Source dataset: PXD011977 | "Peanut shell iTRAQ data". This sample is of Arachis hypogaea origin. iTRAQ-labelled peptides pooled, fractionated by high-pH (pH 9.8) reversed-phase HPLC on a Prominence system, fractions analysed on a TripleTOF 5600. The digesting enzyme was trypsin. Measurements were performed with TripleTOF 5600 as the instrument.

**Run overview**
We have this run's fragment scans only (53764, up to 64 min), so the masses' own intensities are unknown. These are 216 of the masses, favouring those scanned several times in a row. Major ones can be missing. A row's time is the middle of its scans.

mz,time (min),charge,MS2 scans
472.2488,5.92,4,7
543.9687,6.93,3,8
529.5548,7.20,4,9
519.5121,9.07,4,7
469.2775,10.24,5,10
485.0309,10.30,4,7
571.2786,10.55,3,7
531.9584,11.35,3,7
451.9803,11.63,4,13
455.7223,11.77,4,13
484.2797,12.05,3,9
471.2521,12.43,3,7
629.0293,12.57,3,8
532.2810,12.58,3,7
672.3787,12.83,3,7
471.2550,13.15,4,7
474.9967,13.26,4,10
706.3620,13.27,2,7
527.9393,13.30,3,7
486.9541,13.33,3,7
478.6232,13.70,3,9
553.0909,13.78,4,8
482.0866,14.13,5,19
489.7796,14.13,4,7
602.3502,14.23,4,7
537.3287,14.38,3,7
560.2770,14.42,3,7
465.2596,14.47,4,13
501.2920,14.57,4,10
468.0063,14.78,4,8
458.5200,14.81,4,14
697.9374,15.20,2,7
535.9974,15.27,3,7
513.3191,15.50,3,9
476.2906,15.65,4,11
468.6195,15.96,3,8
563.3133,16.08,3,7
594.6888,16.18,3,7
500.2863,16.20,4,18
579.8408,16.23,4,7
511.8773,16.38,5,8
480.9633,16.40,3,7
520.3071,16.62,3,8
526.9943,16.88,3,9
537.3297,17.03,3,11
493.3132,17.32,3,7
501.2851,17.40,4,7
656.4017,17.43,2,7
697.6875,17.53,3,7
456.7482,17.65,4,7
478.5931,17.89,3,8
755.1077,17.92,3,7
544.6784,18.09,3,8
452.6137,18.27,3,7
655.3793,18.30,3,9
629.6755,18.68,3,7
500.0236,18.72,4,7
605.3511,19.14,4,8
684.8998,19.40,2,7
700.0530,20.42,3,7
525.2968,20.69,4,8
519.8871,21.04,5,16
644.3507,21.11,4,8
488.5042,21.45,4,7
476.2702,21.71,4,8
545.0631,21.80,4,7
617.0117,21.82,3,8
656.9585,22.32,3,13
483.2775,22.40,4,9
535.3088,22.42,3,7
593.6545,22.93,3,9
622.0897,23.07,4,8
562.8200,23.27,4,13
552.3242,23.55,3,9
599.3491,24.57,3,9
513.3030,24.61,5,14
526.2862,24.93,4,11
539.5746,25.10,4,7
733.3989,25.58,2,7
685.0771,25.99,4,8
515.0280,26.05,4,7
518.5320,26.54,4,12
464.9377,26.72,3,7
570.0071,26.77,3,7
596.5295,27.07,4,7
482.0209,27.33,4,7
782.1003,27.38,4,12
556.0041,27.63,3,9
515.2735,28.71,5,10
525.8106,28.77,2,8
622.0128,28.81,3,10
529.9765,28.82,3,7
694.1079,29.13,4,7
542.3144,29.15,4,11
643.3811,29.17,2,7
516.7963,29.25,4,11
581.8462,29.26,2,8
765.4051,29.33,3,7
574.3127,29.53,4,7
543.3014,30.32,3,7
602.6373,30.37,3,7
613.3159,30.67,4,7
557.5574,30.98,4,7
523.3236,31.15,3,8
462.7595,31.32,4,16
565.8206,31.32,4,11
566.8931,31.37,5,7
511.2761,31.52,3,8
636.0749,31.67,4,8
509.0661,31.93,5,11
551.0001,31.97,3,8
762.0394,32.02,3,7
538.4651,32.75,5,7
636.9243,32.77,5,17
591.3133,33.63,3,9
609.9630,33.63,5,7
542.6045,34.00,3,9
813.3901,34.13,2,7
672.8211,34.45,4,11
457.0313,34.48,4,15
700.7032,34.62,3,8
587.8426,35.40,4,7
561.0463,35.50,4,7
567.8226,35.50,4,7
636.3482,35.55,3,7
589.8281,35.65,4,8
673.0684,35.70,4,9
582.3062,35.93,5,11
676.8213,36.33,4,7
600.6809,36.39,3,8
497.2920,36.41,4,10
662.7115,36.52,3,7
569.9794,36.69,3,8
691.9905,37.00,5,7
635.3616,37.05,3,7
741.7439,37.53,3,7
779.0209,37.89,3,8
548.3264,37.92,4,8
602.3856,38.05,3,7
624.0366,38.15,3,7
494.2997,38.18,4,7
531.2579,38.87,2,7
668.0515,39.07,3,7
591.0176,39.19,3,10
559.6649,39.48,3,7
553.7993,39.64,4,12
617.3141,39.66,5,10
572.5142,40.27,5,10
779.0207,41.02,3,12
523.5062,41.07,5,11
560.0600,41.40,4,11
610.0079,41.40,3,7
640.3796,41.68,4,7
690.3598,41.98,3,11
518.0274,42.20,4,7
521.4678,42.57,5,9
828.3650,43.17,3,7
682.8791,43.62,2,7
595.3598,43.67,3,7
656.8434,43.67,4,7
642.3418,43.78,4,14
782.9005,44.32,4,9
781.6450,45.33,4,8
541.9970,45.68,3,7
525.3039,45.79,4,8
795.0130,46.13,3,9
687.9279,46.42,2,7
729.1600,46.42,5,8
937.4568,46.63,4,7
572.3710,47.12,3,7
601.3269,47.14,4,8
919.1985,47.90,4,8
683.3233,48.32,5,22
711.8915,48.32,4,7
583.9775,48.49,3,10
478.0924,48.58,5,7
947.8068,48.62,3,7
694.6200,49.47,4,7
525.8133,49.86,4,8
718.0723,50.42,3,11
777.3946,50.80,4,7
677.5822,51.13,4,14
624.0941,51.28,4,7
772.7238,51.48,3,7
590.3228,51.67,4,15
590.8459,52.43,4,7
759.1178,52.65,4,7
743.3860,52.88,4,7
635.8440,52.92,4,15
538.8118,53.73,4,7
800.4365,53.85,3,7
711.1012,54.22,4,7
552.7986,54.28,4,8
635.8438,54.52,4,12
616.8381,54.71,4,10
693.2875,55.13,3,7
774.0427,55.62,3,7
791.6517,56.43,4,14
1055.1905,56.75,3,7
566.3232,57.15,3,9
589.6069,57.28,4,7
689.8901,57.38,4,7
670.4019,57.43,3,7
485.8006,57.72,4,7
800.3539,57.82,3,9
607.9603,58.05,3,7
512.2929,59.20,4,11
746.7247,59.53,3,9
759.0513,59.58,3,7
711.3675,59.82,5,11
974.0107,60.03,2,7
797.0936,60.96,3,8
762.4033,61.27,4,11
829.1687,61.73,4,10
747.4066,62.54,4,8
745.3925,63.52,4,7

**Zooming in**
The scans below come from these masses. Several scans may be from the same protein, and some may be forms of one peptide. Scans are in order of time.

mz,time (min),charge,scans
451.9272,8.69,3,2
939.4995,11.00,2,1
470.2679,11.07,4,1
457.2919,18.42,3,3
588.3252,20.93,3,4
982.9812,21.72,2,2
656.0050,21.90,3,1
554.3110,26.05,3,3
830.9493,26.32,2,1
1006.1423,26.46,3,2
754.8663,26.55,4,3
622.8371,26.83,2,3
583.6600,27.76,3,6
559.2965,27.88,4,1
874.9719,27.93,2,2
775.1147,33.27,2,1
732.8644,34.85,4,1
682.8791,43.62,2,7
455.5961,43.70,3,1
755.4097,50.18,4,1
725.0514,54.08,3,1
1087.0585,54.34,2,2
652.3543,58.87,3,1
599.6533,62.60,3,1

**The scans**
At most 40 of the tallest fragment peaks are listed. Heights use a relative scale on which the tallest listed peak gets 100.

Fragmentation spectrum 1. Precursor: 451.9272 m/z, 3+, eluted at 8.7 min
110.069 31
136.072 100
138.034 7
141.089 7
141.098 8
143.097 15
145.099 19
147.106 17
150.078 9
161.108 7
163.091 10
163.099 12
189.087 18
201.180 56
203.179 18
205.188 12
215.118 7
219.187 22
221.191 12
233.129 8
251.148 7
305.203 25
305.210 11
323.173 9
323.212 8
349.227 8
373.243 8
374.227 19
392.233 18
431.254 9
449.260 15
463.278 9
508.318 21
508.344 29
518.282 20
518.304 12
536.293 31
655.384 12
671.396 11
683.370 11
Proposed peptide: (itraq8)-SGSFYGK(itraq8), probability 98%
Matched peaks: 136.07 (immonium Y), 305.21 (whole tag), 392.23 (b1), 431.25 (b2-H2O), 449.26 (b2), 508.34 (y2), 518.28 (b3-H2O), 536.29 (b3), 671.40 (y3), 683.37 (b4)

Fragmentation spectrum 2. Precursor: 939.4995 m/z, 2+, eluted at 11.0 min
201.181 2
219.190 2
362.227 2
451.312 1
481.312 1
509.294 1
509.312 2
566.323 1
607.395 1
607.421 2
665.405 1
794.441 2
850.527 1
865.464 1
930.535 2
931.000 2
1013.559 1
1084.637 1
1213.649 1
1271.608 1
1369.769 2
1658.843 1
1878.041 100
Proposed peptide: (itraq8)-GFGVEAYGADRK(itraq8), probability 90%
Matched peaks: 362.23 (b1), 451.31 (y1), 481.31 (a2), 509.29 (b2), 566.32 (b3), 607.42 (y2), 665.41 (b4), 794.44 (b5), 865.46 (b6), 931.00 (precursor-NH3 2+), 1013.56 (y6), 1213.65 (y8), 1271.61 (b10)

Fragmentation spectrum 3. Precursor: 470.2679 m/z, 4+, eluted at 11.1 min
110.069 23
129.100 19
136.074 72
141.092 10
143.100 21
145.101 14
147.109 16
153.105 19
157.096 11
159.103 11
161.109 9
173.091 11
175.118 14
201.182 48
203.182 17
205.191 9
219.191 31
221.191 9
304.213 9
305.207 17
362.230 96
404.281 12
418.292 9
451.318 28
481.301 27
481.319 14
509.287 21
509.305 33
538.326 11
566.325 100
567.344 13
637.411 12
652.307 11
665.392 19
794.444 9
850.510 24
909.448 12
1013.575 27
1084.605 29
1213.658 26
The same neutral mass as scan 2, at another charge and at about the same time. Shared peaks include scan 2's b1, b2, b3, b4, b5, y1, y6 and y8.
Proposed peptide: (itraq8)-GFGVEAYGADRK(itraq8), probability 99%
Matched peaks: 136.07 (immonium Y), 157.10 (internal GV), 304.21 (y2 2+), 362.23 (b1), 451.32 (y1), 481.30 (a2), 509.31 (b2), 538.33 (a3), 566.33 (b3), 665.39 (b4), 794.44 (b5), 850.51 (y5), 1013.58 (y6), 1084.61 (y7), 1213.66 (y8)

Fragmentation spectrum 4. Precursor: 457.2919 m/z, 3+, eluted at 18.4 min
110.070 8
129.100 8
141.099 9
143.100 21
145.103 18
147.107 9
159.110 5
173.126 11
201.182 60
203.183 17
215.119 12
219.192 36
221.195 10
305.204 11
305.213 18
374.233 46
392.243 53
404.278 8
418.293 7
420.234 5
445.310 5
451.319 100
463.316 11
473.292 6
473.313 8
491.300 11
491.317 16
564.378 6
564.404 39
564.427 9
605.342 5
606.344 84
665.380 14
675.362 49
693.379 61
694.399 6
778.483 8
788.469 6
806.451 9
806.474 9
Proposed peptide: (itraq8)-VSN(deam)SILK(itraq8), probability 75% or (itraq8)-IGMSILK(itraq8), probability 15%
Matched peaks for the first candidate: 305.21 (whole tag), 404.28 (b1), 451.32 (y1), 463.32 (a2), 491.32 (b2), 564.40 (y2), 606.34 (b3), 665.38 (a4), 675.36 (b4-H2O), 693.38 (b4), 806.45 (b5)

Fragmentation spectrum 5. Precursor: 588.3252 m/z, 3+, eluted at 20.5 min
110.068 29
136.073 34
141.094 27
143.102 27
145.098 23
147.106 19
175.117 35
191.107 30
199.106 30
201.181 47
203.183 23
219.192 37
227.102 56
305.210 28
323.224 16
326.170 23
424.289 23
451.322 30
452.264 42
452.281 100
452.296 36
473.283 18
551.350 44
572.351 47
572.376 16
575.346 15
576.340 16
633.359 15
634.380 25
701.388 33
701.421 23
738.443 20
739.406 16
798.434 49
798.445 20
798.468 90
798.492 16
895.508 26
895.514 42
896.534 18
Proposed peptide: (itraq8)-FVTSEPPEVVQAR, probability 99%
Matched peaks: 175.12 (y1), 326.17 (internal PEV), 424.29 (a1), 452.28 (b1), 473.28 (y4), 551.35 (b2), 572.35 (y5), 634.38 (b3-H2O), 701.39 (y6), 798.45 (y7), 895.51 (y8)

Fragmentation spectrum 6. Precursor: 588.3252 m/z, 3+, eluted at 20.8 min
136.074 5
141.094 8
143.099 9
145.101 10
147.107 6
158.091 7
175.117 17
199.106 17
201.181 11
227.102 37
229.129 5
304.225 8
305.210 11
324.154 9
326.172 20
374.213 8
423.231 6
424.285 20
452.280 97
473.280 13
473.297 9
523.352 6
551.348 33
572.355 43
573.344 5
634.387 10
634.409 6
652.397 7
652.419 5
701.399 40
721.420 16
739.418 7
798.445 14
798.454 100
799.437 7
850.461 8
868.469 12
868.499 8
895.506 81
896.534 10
The same precursor as scan 5 and at about the same time. Shared peaks include that scan's b1, b2, y1, y4, y5, y6, y7 and y8.
Proposed peptide: (itraq8)-FVTSEPPEVVQAR, probability 99%
Matched peaks: 158.09 (y1-NH3), 175.12 (y1), 199.11 (internal EP-CO), 227.10 (internal EP), 229.13 (y2-NH3), 305.21 (whole tag), 324.15 (internal EPP), 326.17 (internal PEV), 374.21 (y3), 424.29 (a1), 452.28 (b1), 473.28 (y4), 523.35 (a2), 551.35 (b2), 572.36 (y5), 634.39 (b3-H2O), 652.40 (b3), 701.40 (y6), 721.42 (b4-H2O), 739.42 (b4), 798.45 (y7), 850.46 (b5-H2O), 868.47 (b5), 895.51 (y8)

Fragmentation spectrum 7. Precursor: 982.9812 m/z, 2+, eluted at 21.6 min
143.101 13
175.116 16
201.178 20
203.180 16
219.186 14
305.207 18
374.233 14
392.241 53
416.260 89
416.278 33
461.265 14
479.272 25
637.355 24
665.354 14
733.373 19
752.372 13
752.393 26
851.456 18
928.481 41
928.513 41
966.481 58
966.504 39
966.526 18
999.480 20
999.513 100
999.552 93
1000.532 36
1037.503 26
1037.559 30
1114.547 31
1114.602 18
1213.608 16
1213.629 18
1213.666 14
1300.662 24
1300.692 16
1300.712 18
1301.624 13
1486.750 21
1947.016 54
Proposed peptide: (itraq8)-SSWSVDAPVSGGDIGAR, probability 99%
Matched peaks: 175.12 (y1), 392.24 (b1), 416.26 (y4), 461.27 (b2-H2O), 479.27 (b2), 637.36 (a3), 665.35 (b3), 752.39 (b4), 851.46 (b5), 928.48 (y10), 966.48 (b6), 999.51 (y11), 1037.50 (b7), 1114.55 (y12), 1213.61 (y13), 1300.66 (y14), 1486.75 (y15)

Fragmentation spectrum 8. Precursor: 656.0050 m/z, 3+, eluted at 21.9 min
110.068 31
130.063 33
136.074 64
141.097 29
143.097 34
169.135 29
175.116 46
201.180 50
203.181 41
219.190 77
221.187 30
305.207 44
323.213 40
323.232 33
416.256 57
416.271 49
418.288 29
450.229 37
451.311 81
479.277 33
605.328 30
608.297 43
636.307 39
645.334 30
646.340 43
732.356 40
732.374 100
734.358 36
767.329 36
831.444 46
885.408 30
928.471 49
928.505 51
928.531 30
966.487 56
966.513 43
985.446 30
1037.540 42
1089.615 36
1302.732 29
Proposed peptide: (itraq8)-SSWSVDAPVSGGDIGAR at M+1, probability 99%
Matched peaks: 175.12 (y1), 416.26 (y4), 479.28 (b2), 645.33 (y7), 646.34 (y7 isotope), 732.36 (y8), 831.44 (y9), 928.47 (y10), 966.49 (b6), 1037.54 (b7)

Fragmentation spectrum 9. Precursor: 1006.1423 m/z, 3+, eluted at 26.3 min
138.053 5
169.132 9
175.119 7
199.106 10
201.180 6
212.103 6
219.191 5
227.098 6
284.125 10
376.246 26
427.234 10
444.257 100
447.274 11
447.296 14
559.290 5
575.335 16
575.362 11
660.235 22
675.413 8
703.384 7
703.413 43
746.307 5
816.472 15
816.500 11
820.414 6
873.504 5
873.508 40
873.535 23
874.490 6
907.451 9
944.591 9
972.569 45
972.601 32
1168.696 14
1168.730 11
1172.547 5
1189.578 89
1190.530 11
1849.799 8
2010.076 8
Proposed peptide: (itraq8)-AAQQIGVPVPEGC(cam)TDPNASNFDPTAR, probability 90%
Matched peaks: 175.12 (y1), 199.11 (internal PT), 212.10 (internal PN), 284.13 (internal PEG), 376.25 (b1), 427.23 (y4-NH3), 444.26 (y4), 559.29 (y5), 575.34 (b3), 675.41 (a4), 703.41 (b4), 816.50 (b5), 873.51 (b6), 972.57 (b7), 1168.70 (b9), 1172.55 (y11-NH3), 1189.58 (y11)

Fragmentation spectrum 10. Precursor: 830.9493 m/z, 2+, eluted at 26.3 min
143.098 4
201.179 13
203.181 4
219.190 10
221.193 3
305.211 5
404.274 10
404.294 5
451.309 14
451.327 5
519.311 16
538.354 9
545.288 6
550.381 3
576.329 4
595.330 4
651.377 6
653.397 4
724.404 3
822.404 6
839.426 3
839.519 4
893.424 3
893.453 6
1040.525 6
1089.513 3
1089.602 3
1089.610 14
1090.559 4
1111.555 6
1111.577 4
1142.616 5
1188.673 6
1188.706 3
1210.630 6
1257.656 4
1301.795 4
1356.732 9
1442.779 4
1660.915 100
Proposed peptide: (itraq8)-VDGMDAFAVK(itraq8), probability 99%
Matched peaks: 305.21 (whole tag), 404.27 (b1), 451.33 (y1), 519.31 (b2), 550.38 (y2), 576.33 (b3), 822.40 (b5), 839.52 (y5), 893.42 (b6), 1111.56 (b8), 1142.62 (y8), 1210.63 (b9), 1257.66 (y9), 1660.92 (precursor)

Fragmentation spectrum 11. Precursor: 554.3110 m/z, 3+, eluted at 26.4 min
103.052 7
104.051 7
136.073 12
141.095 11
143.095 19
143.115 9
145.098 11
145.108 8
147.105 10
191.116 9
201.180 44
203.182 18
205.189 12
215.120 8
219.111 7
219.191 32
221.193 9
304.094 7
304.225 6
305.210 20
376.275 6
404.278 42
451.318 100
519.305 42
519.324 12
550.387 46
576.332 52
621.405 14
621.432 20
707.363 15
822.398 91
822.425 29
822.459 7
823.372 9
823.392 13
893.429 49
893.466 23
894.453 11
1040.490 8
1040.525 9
The same neutral mass as scan 10, in a different charge state and at about the same time. The peaks in common include scan 10's b1, b2, b3, b5, b6, y1 and y2.
Proposed peptide: (itraq8)-VDGMDAFAVK(itraq8), probability 99%
Matched peaks: 104.05 (immonium M), 191.12 (internal AF-CO), 219.11 (internal AF), 304.09 (internal DGM), 305.21 (whole tag), 404.28 (b1), 451.32 (y1), 519.31 (b2), 550.39 (y2), 576.33 (b3), 621.43 (y3), 707.36 (b4), 822.40 (b5), 893.43 (b6), 1040.49 (b7)

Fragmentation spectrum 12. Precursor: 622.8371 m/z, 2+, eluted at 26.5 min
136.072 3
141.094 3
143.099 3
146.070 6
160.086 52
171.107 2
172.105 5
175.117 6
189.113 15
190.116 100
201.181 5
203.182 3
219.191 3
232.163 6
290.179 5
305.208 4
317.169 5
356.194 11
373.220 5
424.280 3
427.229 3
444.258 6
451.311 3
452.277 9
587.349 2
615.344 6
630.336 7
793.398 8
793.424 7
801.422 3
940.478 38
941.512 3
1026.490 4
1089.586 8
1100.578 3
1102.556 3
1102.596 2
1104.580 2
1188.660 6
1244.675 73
Proposed peptide: (itraq8)-FYWAPTR, probability 99%
Matched peaks: 175.12 (y1), 356.19 (y3-NH3), 373.22 (y3), 424.28 (a1), 427.23 (y4-NH3), 444.26 (y4), 452.28 (b1), 587.35 (a2), 615.34 (b2), 630.34 (y5), 793.40 (y6), 801.42 (b3), 1244.68 (precursor)

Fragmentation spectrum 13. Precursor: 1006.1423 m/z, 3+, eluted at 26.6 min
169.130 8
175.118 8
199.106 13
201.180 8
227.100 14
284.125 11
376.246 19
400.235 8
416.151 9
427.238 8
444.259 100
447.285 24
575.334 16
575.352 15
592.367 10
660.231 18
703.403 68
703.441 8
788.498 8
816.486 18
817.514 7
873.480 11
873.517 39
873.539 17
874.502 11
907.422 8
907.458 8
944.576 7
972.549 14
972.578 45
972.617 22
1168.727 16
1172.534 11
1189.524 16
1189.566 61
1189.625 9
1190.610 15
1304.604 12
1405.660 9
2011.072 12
The same precursor as scan 9 and at about the same time. Recurring here: scan 9's b1, b4, b5, b6, b7, y1, y4 and y11.
Proposed peptide: (itraq8)-AAQQIGVPVPEGC(cam)TDPNASNFDPTAR, probability 99%
Matched peaks: 175.12 (y1), 199.11 (internal PT), 284.13 (internal PEG), 376.25 (b1), 427.24 (y4-NH3), 444.26 (y4), 447.29 (b2), 575.35 (b3), 660.23 (internal PEGC(cam)TD), 703.40 (b4), 788.50 (a5), 816.49 (b5), 873.52 (b6), 907.42 (y8), 972.58 (b7), 1172.53 (y11-NH3), 1189.57 (y11), 1304.60 (y12), 1405.66 (y13)

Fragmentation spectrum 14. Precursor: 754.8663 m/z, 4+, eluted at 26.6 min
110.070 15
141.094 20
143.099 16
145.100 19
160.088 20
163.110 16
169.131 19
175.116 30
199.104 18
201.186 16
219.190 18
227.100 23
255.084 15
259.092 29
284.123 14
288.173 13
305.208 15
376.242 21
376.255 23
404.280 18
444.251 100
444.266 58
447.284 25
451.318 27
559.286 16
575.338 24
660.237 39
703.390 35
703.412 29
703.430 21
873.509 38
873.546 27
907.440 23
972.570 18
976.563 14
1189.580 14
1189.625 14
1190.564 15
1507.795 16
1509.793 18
The same neutral mass as scan 9, at another charge and at about the same time. Shared peaks include that scan's b3, b4, b6, b7, y1, y4, y5 and y11.
Proposed peptide: (itraq8)-AAQQIGVPVPEGC(cam)TDPNASNFDPTAR, probability 90%
Matched peaks: 175.12 (y1), 284.12 (internal PEG), 376.26 (b1), 444.25 (y4), 447.28 (b2), 559.29 (y5), 575.34 (b3), 703.41 (b4), 873.51 (b6), 907.44 (y8), 972.57 (b7), 1189.58 (y11)

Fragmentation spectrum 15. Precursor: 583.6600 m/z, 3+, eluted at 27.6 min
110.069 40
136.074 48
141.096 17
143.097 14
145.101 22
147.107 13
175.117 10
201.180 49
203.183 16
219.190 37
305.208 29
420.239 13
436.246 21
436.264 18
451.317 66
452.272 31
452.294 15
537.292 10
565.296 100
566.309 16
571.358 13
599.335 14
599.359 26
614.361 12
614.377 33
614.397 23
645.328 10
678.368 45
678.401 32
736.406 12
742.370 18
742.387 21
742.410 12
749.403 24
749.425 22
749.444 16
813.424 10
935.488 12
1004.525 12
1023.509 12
Proposed peptide: (itraq8)-MEIAADSLYK(itraq8), probability 99%
Matched peaks: 136.07 (immonium Y), 436.25 (b1), 451.32 (y1), 537.29 (a2), 565.30 (b2), 614.38 (y2), 678.37 (b3), 749.43 (b4), 935.49 (b6)

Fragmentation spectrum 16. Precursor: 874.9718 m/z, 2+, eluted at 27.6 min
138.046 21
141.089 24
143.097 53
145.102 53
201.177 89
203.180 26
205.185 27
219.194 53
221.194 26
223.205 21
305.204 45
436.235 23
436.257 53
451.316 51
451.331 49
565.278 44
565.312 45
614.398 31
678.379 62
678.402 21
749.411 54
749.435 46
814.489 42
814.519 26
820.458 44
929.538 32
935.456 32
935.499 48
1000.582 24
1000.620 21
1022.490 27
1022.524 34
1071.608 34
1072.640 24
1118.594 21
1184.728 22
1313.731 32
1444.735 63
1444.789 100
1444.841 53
Same neutral mass as scan 15, at another charge and at about the same time. The peaks in common include that scan's b1, b3, b4, b6 and y1.
Proposed peptide: (itraq8)-MEIAADSLYK(itraq8), probability 99%
Matched peaks: 436.26 (b1), 451.32 (y1), 678.38 (b3), 749.41 (b4), 814.49 (y4), 820.46 (b5), 929.54 (y5), 935.50 (b6), 1022.52 (b7), 1071.61 (y7), 1313.73 (y9)

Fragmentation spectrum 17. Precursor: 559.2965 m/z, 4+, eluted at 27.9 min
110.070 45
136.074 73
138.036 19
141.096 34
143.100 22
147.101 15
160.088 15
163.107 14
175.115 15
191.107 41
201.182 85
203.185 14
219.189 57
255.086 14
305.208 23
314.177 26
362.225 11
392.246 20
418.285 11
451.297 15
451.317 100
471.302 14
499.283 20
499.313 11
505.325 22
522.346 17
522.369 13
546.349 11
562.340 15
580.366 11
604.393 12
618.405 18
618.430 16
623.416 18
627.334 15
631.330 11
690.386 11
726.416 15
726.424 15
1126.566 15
Proposed peptide: (itraq8)-GHQVVEDGYEFFAK(itraq8), probability 90%
Matched peaks: 110.07 (immonium H), 136.07 (immonium Y), 305.21 (whole tag), 314.18 (b3 2+), 362.23 (b1), 451.32 (y1), 471.30 (a2), 499.28 (b2), 505.33 (y2-NH3), 522.35 (y2), 627.33 (b3), 726.42 (b4), 1126.57 (b8)

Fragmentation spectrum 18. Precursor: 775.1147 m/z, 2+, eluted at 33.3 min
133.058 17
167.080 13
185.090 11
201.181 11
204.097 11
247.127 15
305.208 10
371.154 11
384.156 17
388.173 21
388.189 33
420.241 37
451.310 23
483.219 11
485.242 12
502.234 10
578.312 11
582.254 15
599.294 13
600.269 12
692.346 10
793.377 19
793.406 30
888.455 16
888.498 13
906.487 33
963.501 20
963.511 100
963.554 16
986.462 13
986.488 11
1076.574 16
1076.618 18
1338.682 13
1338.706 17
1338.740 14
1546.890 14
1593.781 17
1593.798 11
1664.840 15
Proposed peptide: none found

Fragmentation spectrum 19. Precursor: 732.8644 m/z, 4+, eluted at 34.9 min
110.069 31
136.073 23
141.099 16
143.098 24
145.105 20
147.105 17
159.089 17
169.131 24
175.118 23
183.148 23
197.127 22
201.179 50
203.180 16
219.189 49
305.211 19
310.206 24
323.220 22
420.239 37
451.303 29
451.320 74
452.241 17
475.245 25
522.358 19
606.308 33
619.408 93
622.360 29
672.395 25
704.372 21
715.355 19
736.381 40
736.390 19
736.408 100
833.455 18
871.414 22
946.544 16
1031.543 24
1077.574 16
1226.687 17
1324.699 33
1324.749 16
Proposed peptide: (itraq8)-M(ox)GINPIMMSAGELESGNAGEPAK(itraq8), probability 90%
Matched peaks: 305.21 (whole tag), 310.21 (y3 2+), 451.32 (y1), 452.24 (b1), 522.36 (y2), 619.41 (y3), 622.36 (b3), 672.40 (b4-CH4SO), 736.39 (b4), 833.46 (b5), 946.54 (b6), 1077.57 (b7)

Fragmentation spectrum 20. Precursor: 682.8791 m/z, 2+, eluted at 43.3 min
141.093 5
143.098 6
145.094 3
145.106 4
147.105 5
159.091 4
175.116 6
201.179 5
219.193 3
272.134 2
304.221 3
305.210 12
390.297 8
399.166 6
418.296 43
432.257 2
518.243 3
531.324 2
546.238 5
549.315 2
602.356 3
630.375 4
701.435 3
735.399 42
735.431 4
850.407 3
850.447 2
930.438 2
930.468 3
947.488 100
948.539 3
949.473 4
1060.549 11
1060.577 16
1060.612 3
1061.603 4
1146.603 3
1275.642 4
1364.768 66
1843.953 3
Proposed peptide: (itraq8)-IPDWFLNR, probability 99%
Matched peaks: 159.09 (immonium W), 175.12 (y1), 272.13 (y2-NH3), 305.21 (whole tag), 390.30 (a1), 399.17 (internal PDW), 418.30 (b1), 549.32 (y4), 630.38 (b3), 735.40 (y5), 850.41 (y6), 930.44 (y7-NH3), 947.49 (y7), 1364.77 (precursor)

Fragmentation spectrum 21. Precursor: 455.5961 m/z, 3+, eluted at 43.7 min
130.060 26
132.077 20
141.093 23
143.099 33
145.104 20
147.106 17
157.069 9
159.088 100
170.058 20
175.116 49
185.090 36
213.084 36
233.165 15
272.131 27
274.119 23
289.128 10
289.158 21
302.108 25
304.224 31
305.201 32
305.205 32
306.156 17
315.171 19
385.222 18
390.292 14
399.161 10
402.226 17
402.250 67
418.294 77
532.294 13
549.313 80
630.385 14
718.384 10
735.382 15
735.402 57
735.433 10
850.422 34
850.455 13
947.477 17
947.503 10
Same neutral mass as scan 20, at another charge and at about the same time. Shared peaks include that scan's b1, b3, y1, y4, y5, y6 and y7.
Proposed peptide: (itraq8)-IPDWFLNR, probability 99%
Matched peaks: 175.12 (y1), 272.13 (y2-NH3), 289.16 (y2), 385.22 (y3-NH3), 402.25 (y3), 418.29 (b1), 532.29 (y4-NH3), 549.31 (y4), 630.39 (b3), 735.40 (y5), 850.42 (y6), 947.48 (y7)

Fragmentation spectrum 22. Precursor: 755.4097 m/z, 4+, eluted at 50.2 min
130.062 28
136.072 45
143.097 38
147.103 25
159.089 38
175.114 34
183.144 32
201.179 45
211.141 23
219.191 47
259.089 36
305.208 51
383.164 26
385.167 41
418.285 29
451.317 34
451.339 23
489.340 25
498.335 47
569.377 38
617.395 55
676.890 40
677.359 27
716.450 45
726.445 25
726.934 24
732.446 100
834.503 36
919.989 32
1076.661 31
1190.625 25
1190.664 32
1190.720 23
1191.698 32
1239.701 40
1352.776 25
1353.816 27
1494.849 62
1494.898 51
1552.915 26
Proposed peptide: (itraq8)-EENPRVPIIVTGNDFSTLYAPLIR, probability 90%
Matched peaks: 498.34 (y4), 569.38 (y5), 676.89 (b9 2+), 732.45 (y6), 919.99 (b14 2+), 1239.70 (b8), 1352.78 (b9), 1552.92 (b11)

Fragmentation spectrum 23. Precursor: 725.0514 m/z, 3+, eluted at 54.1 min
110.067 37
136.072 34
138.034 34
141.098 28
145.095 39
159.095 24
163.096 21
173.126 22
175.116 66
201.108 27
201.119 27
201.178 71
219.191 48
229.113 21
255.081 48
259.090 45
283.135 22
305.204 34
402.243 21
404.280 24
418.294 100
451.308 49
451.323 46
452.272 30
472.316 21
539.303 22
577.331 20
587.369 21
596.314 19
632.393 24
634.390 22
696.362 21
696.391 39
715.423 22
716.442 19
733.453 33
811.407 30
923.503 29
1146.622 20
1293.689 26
Proposed peptide: (itraq8)-LVDTFPGQSIDFFGAVR, probability 90%
Matched peaks: 175.12 (y1), 402.24 (y4), 418.29 (b1), 632.39 (b3), 696.39 (y6), 715.42 (b4-H2O), 733.45 (b4), 811.41 (y7)

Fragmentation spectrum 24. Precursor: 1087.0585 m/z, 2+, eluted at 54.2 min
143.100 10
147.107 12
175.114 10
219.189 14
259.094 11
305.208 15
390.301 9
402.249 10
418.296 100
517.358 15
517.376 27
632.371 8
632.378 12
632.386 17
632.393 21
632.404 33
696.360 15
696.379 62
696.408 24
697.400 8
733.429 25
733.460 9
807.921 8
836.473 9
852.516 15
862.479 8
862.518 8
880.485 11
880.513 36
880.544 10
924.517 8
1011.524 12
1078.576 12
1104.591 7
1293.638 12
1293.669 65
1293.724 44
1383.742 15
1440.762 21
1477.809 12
Same neutral mass as scan 23, at another charge and at about the same time. Shared peaks include that scan's b1, b3, y4 and y6.
Proposed peptide: (itraq8)-LVDTFPGQSIDFFGAVR, probability 99%
Matched peaks: 390.30 (a1), 402.25 (y4), 418.30 (b1), 517.36 (b2), 632.39 (b3), 696.38 (y6), 733.43 (b4), 852.52 (a5), 880.51 (b5), 1011.52 (y9), 1078.58 (precursor-NH3 2+), 1293.67 (y12), 1477.81 (b11)

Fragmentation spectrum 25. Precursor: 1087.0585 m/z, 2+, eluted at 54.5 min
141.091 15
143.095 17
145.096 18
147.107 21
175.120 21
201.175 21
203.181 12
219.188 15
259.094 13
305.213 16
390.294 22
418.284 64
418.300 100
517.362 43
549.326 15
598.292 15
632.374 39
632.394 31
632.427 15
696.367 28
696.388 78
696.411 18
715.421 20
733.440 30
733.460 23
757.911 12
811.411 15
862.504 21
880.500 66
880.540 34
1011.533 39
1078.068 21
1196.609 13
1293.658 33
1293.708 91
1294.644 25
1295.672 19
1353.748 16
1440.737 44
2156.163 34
Same precursor as scan 24 and at about the same time. Recurring here: scan 24's b1, b2, b3, b4, b5, y6, y9 and y12.
Proposed peptide: (itraq8)-LVDTFPGQSIDFFGAVR, probability 99%
Matched peaks: 175.12 (y1), 305.21 (whole tag), 418.30 (b1), 517.36 (b2), 632.39 (b3), 696.39 (y6), 715.42 (b4-H2O), 733.44 (b4), 811.41 (y7), 862.50 (b5-H2O), 880.50 (b5), 1011.53 (y9), 1078.07 (precursor-H2O 2+), 1196.61 (y11), 1293.66 (y12), 1440.74 (y13)

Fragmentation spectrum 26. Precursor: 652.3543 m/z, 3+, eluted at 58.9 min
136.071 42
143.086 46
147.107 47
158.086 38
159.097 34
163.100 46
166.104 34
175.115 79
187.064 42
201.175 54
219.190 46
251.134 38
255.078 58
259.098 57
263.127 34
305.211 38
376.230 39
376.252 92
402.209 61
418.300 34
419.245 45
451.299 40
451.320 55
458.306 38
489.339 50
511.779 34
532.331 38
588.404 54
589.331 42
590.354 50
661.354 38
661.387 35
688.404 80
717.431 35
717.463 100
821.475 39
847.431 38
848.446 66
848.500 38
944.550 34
Proposed peptide: (itraq8)-ALVEMFIGEELPFR, probability 99%
Matched peaks: 376.25 (b1), 402.21 (y3-NH3), 419.25 (y3), 489.34 (b2), 532.33 (y4), 588.40 (b3), 661.35 (y5), 717.43 (b4), 847.43 (y7), 848.50 (b5)

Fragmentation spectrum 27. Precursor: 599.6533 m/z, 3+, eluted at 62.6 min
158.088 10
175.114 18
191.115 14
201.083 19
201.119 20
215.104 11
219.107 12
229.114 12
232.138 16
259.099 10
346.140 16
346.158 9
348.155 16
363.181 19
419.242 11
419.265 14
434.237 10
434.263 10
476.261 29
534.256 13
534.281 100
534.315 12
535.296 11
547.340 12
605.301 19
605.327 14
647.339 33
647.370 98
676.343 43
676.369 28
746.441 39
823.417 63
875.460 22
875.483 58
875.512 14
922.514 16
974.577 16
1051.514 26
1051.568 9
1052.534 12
Proposed peptide: (itraq8)-GGN(deam)LVEVFAELMGR, probability 95%
Matched peaks: 232.14 (y2), 346.16 (y3-NH3), 348.16 (internal FAE), 363.18 (y3), 476.26 (y4), 534.28 (b3), 605.30 (y5), 647.37 (b4), 676.34 (y6), 746.44 (b5), 823.42 (y7), 875.48 (b6), 1051.51 (y9)

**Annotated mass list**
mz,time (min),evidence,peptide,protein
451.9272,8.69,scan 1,(itraq8)-SGSFYGK(itraq8),"Ribulose bisphosphate carboxylase/oxygenase activase, chloroplastic (A0A444YCV9)"
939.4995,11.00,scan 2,(itraq8)-GFGVEAYGADRK(itraq8),Pyruvate dehydrogenase E1 component subunit alpha (A0A444ZV61)
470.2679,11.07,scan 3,(itraq8)-GFGVEAYGADRK(itraq8),Pyruvate dehydrogenase E1 component subunit alpha (A0A444ZV61)
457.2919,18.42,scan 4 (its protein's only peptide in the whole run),(itraq8)-VSN(deam)SILK(itraq8) (uncertain),"mitogen-activated protein kinase (A0A445ABY8), if the peptide is right (rests on one peptide)"
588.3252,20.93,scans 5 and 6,(itraq8)-FVTSEPPEVVQAR,"Sulfite reductase [ferredoxin], chloroplastic (A0A445A5G2)"
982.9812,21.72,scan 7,(itraq8)-SSWSVDAPVSGGDIGAR,Uncharacterized protein (A0A444ZTV1)
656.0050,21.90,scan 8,(itraq8)-SSWSVDAPVSGGDIGAR at M+1,Uncharacterized protein (A0A444ZTV1)
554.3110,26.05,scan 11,(itraq8)-VDGMDAFAVK(itraq8),Pyruvate dehydrogenase E1 component subunit alpha (A0A444ZV61)
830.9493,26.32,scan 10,(itraq8)-VDGMDAFAVK(itraq8),Pyruvate dehydrogenase E1 component subunit alpha (A0A444ZV61)
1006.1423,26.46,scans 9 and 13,(itraq8)-AAQQIGVPVPEGC(cam)TDPNASNFDPTAR,"Ribulose bisphosphate carboxylase/oxygenase activase, chloroplastic (A0A444YCV9)"
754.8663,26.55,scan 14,(itraq8)-AAQQIGVPVPEGC(cam)TDPNASNFDPTAR,"Ribulose bisphosphate carboxylase/oxygenase activase, chloroplastic (A0A444YCV9)"
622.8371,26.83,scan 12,(itraq8)-FYWAPTR,"Ribulose bisphosphate carboxylase/oxygenase activase, chloroplastic (A0A444YCV9)"
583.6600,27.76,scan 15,(itraq8)-MEIAADSLYK(itraq8),Pyruvate dehydrogenase E1 component subunit alpha (A0A444ZV61)
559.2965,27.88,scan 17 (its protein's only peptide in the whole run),(itraq8)-GHQVVEDGYEFFAK(itraq8),Serine/threonine-protein phosphatase (A0A444YJY2) (rests on one peptide)
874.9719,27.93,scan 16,(itraq8)-MEIAADSLYK(itraq8),Pyruvate dehydrogenase E1 component subunit alpha (A0A444ZV61)
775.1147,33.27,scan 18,unlabelled,-
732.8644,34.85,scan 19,(itraq8)-M(ox)GINPIMMSAGELESGNAGEPAK(itraq8),"Ribulose bisphosphate carboxylase/oxygenase activase, chloroplastic (A0A444YCV9)"
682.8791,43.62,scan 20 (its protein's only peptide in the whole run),(itraq8)-IPDWFLNR,40S ribosomal protein S18 (A0A445BDE3) (rests on one peptide)
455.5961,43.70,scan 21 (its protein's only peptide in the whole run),(itraq8)-IPDWFLNR,40S ribosomal protein S18 (A0A445BDE3) (rests on one peptide)
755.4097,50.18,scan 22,(itraq8)-EENPRVPIIVTGNDFSTLYAPLIR,"a variant or close relative of Ribulose bisphosphate carboxylase/oxygenase activase, chloroplastic (A0A444YCV9)"
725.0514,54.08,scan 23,(itraq8)-LVDTFPGQSIDFFGAVR,"a variant or close relative of Ribulose bisphosphate carboxylase/oxygenase activase, chloroplastic (A0A444YCV9)"
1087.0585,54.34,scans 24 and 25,(itraq8)-LVDTFPGQSIDFFGAVR,"a variant or close relative of Ribulose bisphosphate carboxylase/oxygenase activase, chloroplastic (A0A444YCV9)"
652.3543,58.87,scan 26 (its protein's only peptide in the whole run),(itraq8)-ALVEMFIGEELPFR,BED-type domain-containing protein (A0A444ZP21) (rests on one peptide)
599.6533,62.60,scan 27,(itraq8)-GGN(deam)LVEVFAELMGR,Pyruvate dehydrogenase E1 component subunit alpha (A0A444ZV61)

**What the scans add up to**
- Scans 1, 9, 12, 13, 14, 19, 22, 23, 24 and 25: 6 peptides of Ribulose bisphosphate carboxylase/oxygenase activase, chloroplastic (Ahy_B07g087748, A0A444YCV9) or of its close relatives.
- Scans 2, 3, 10, 11, 15, 16 and 27: 4 peptides of Pyruvate dehydrogenase E1 component subunit alpha (Ahy_A03g011010, A0A444ZV61). These scans cover residues 76-85, 130-143, 258-267 and 375-386 of its 393 residues.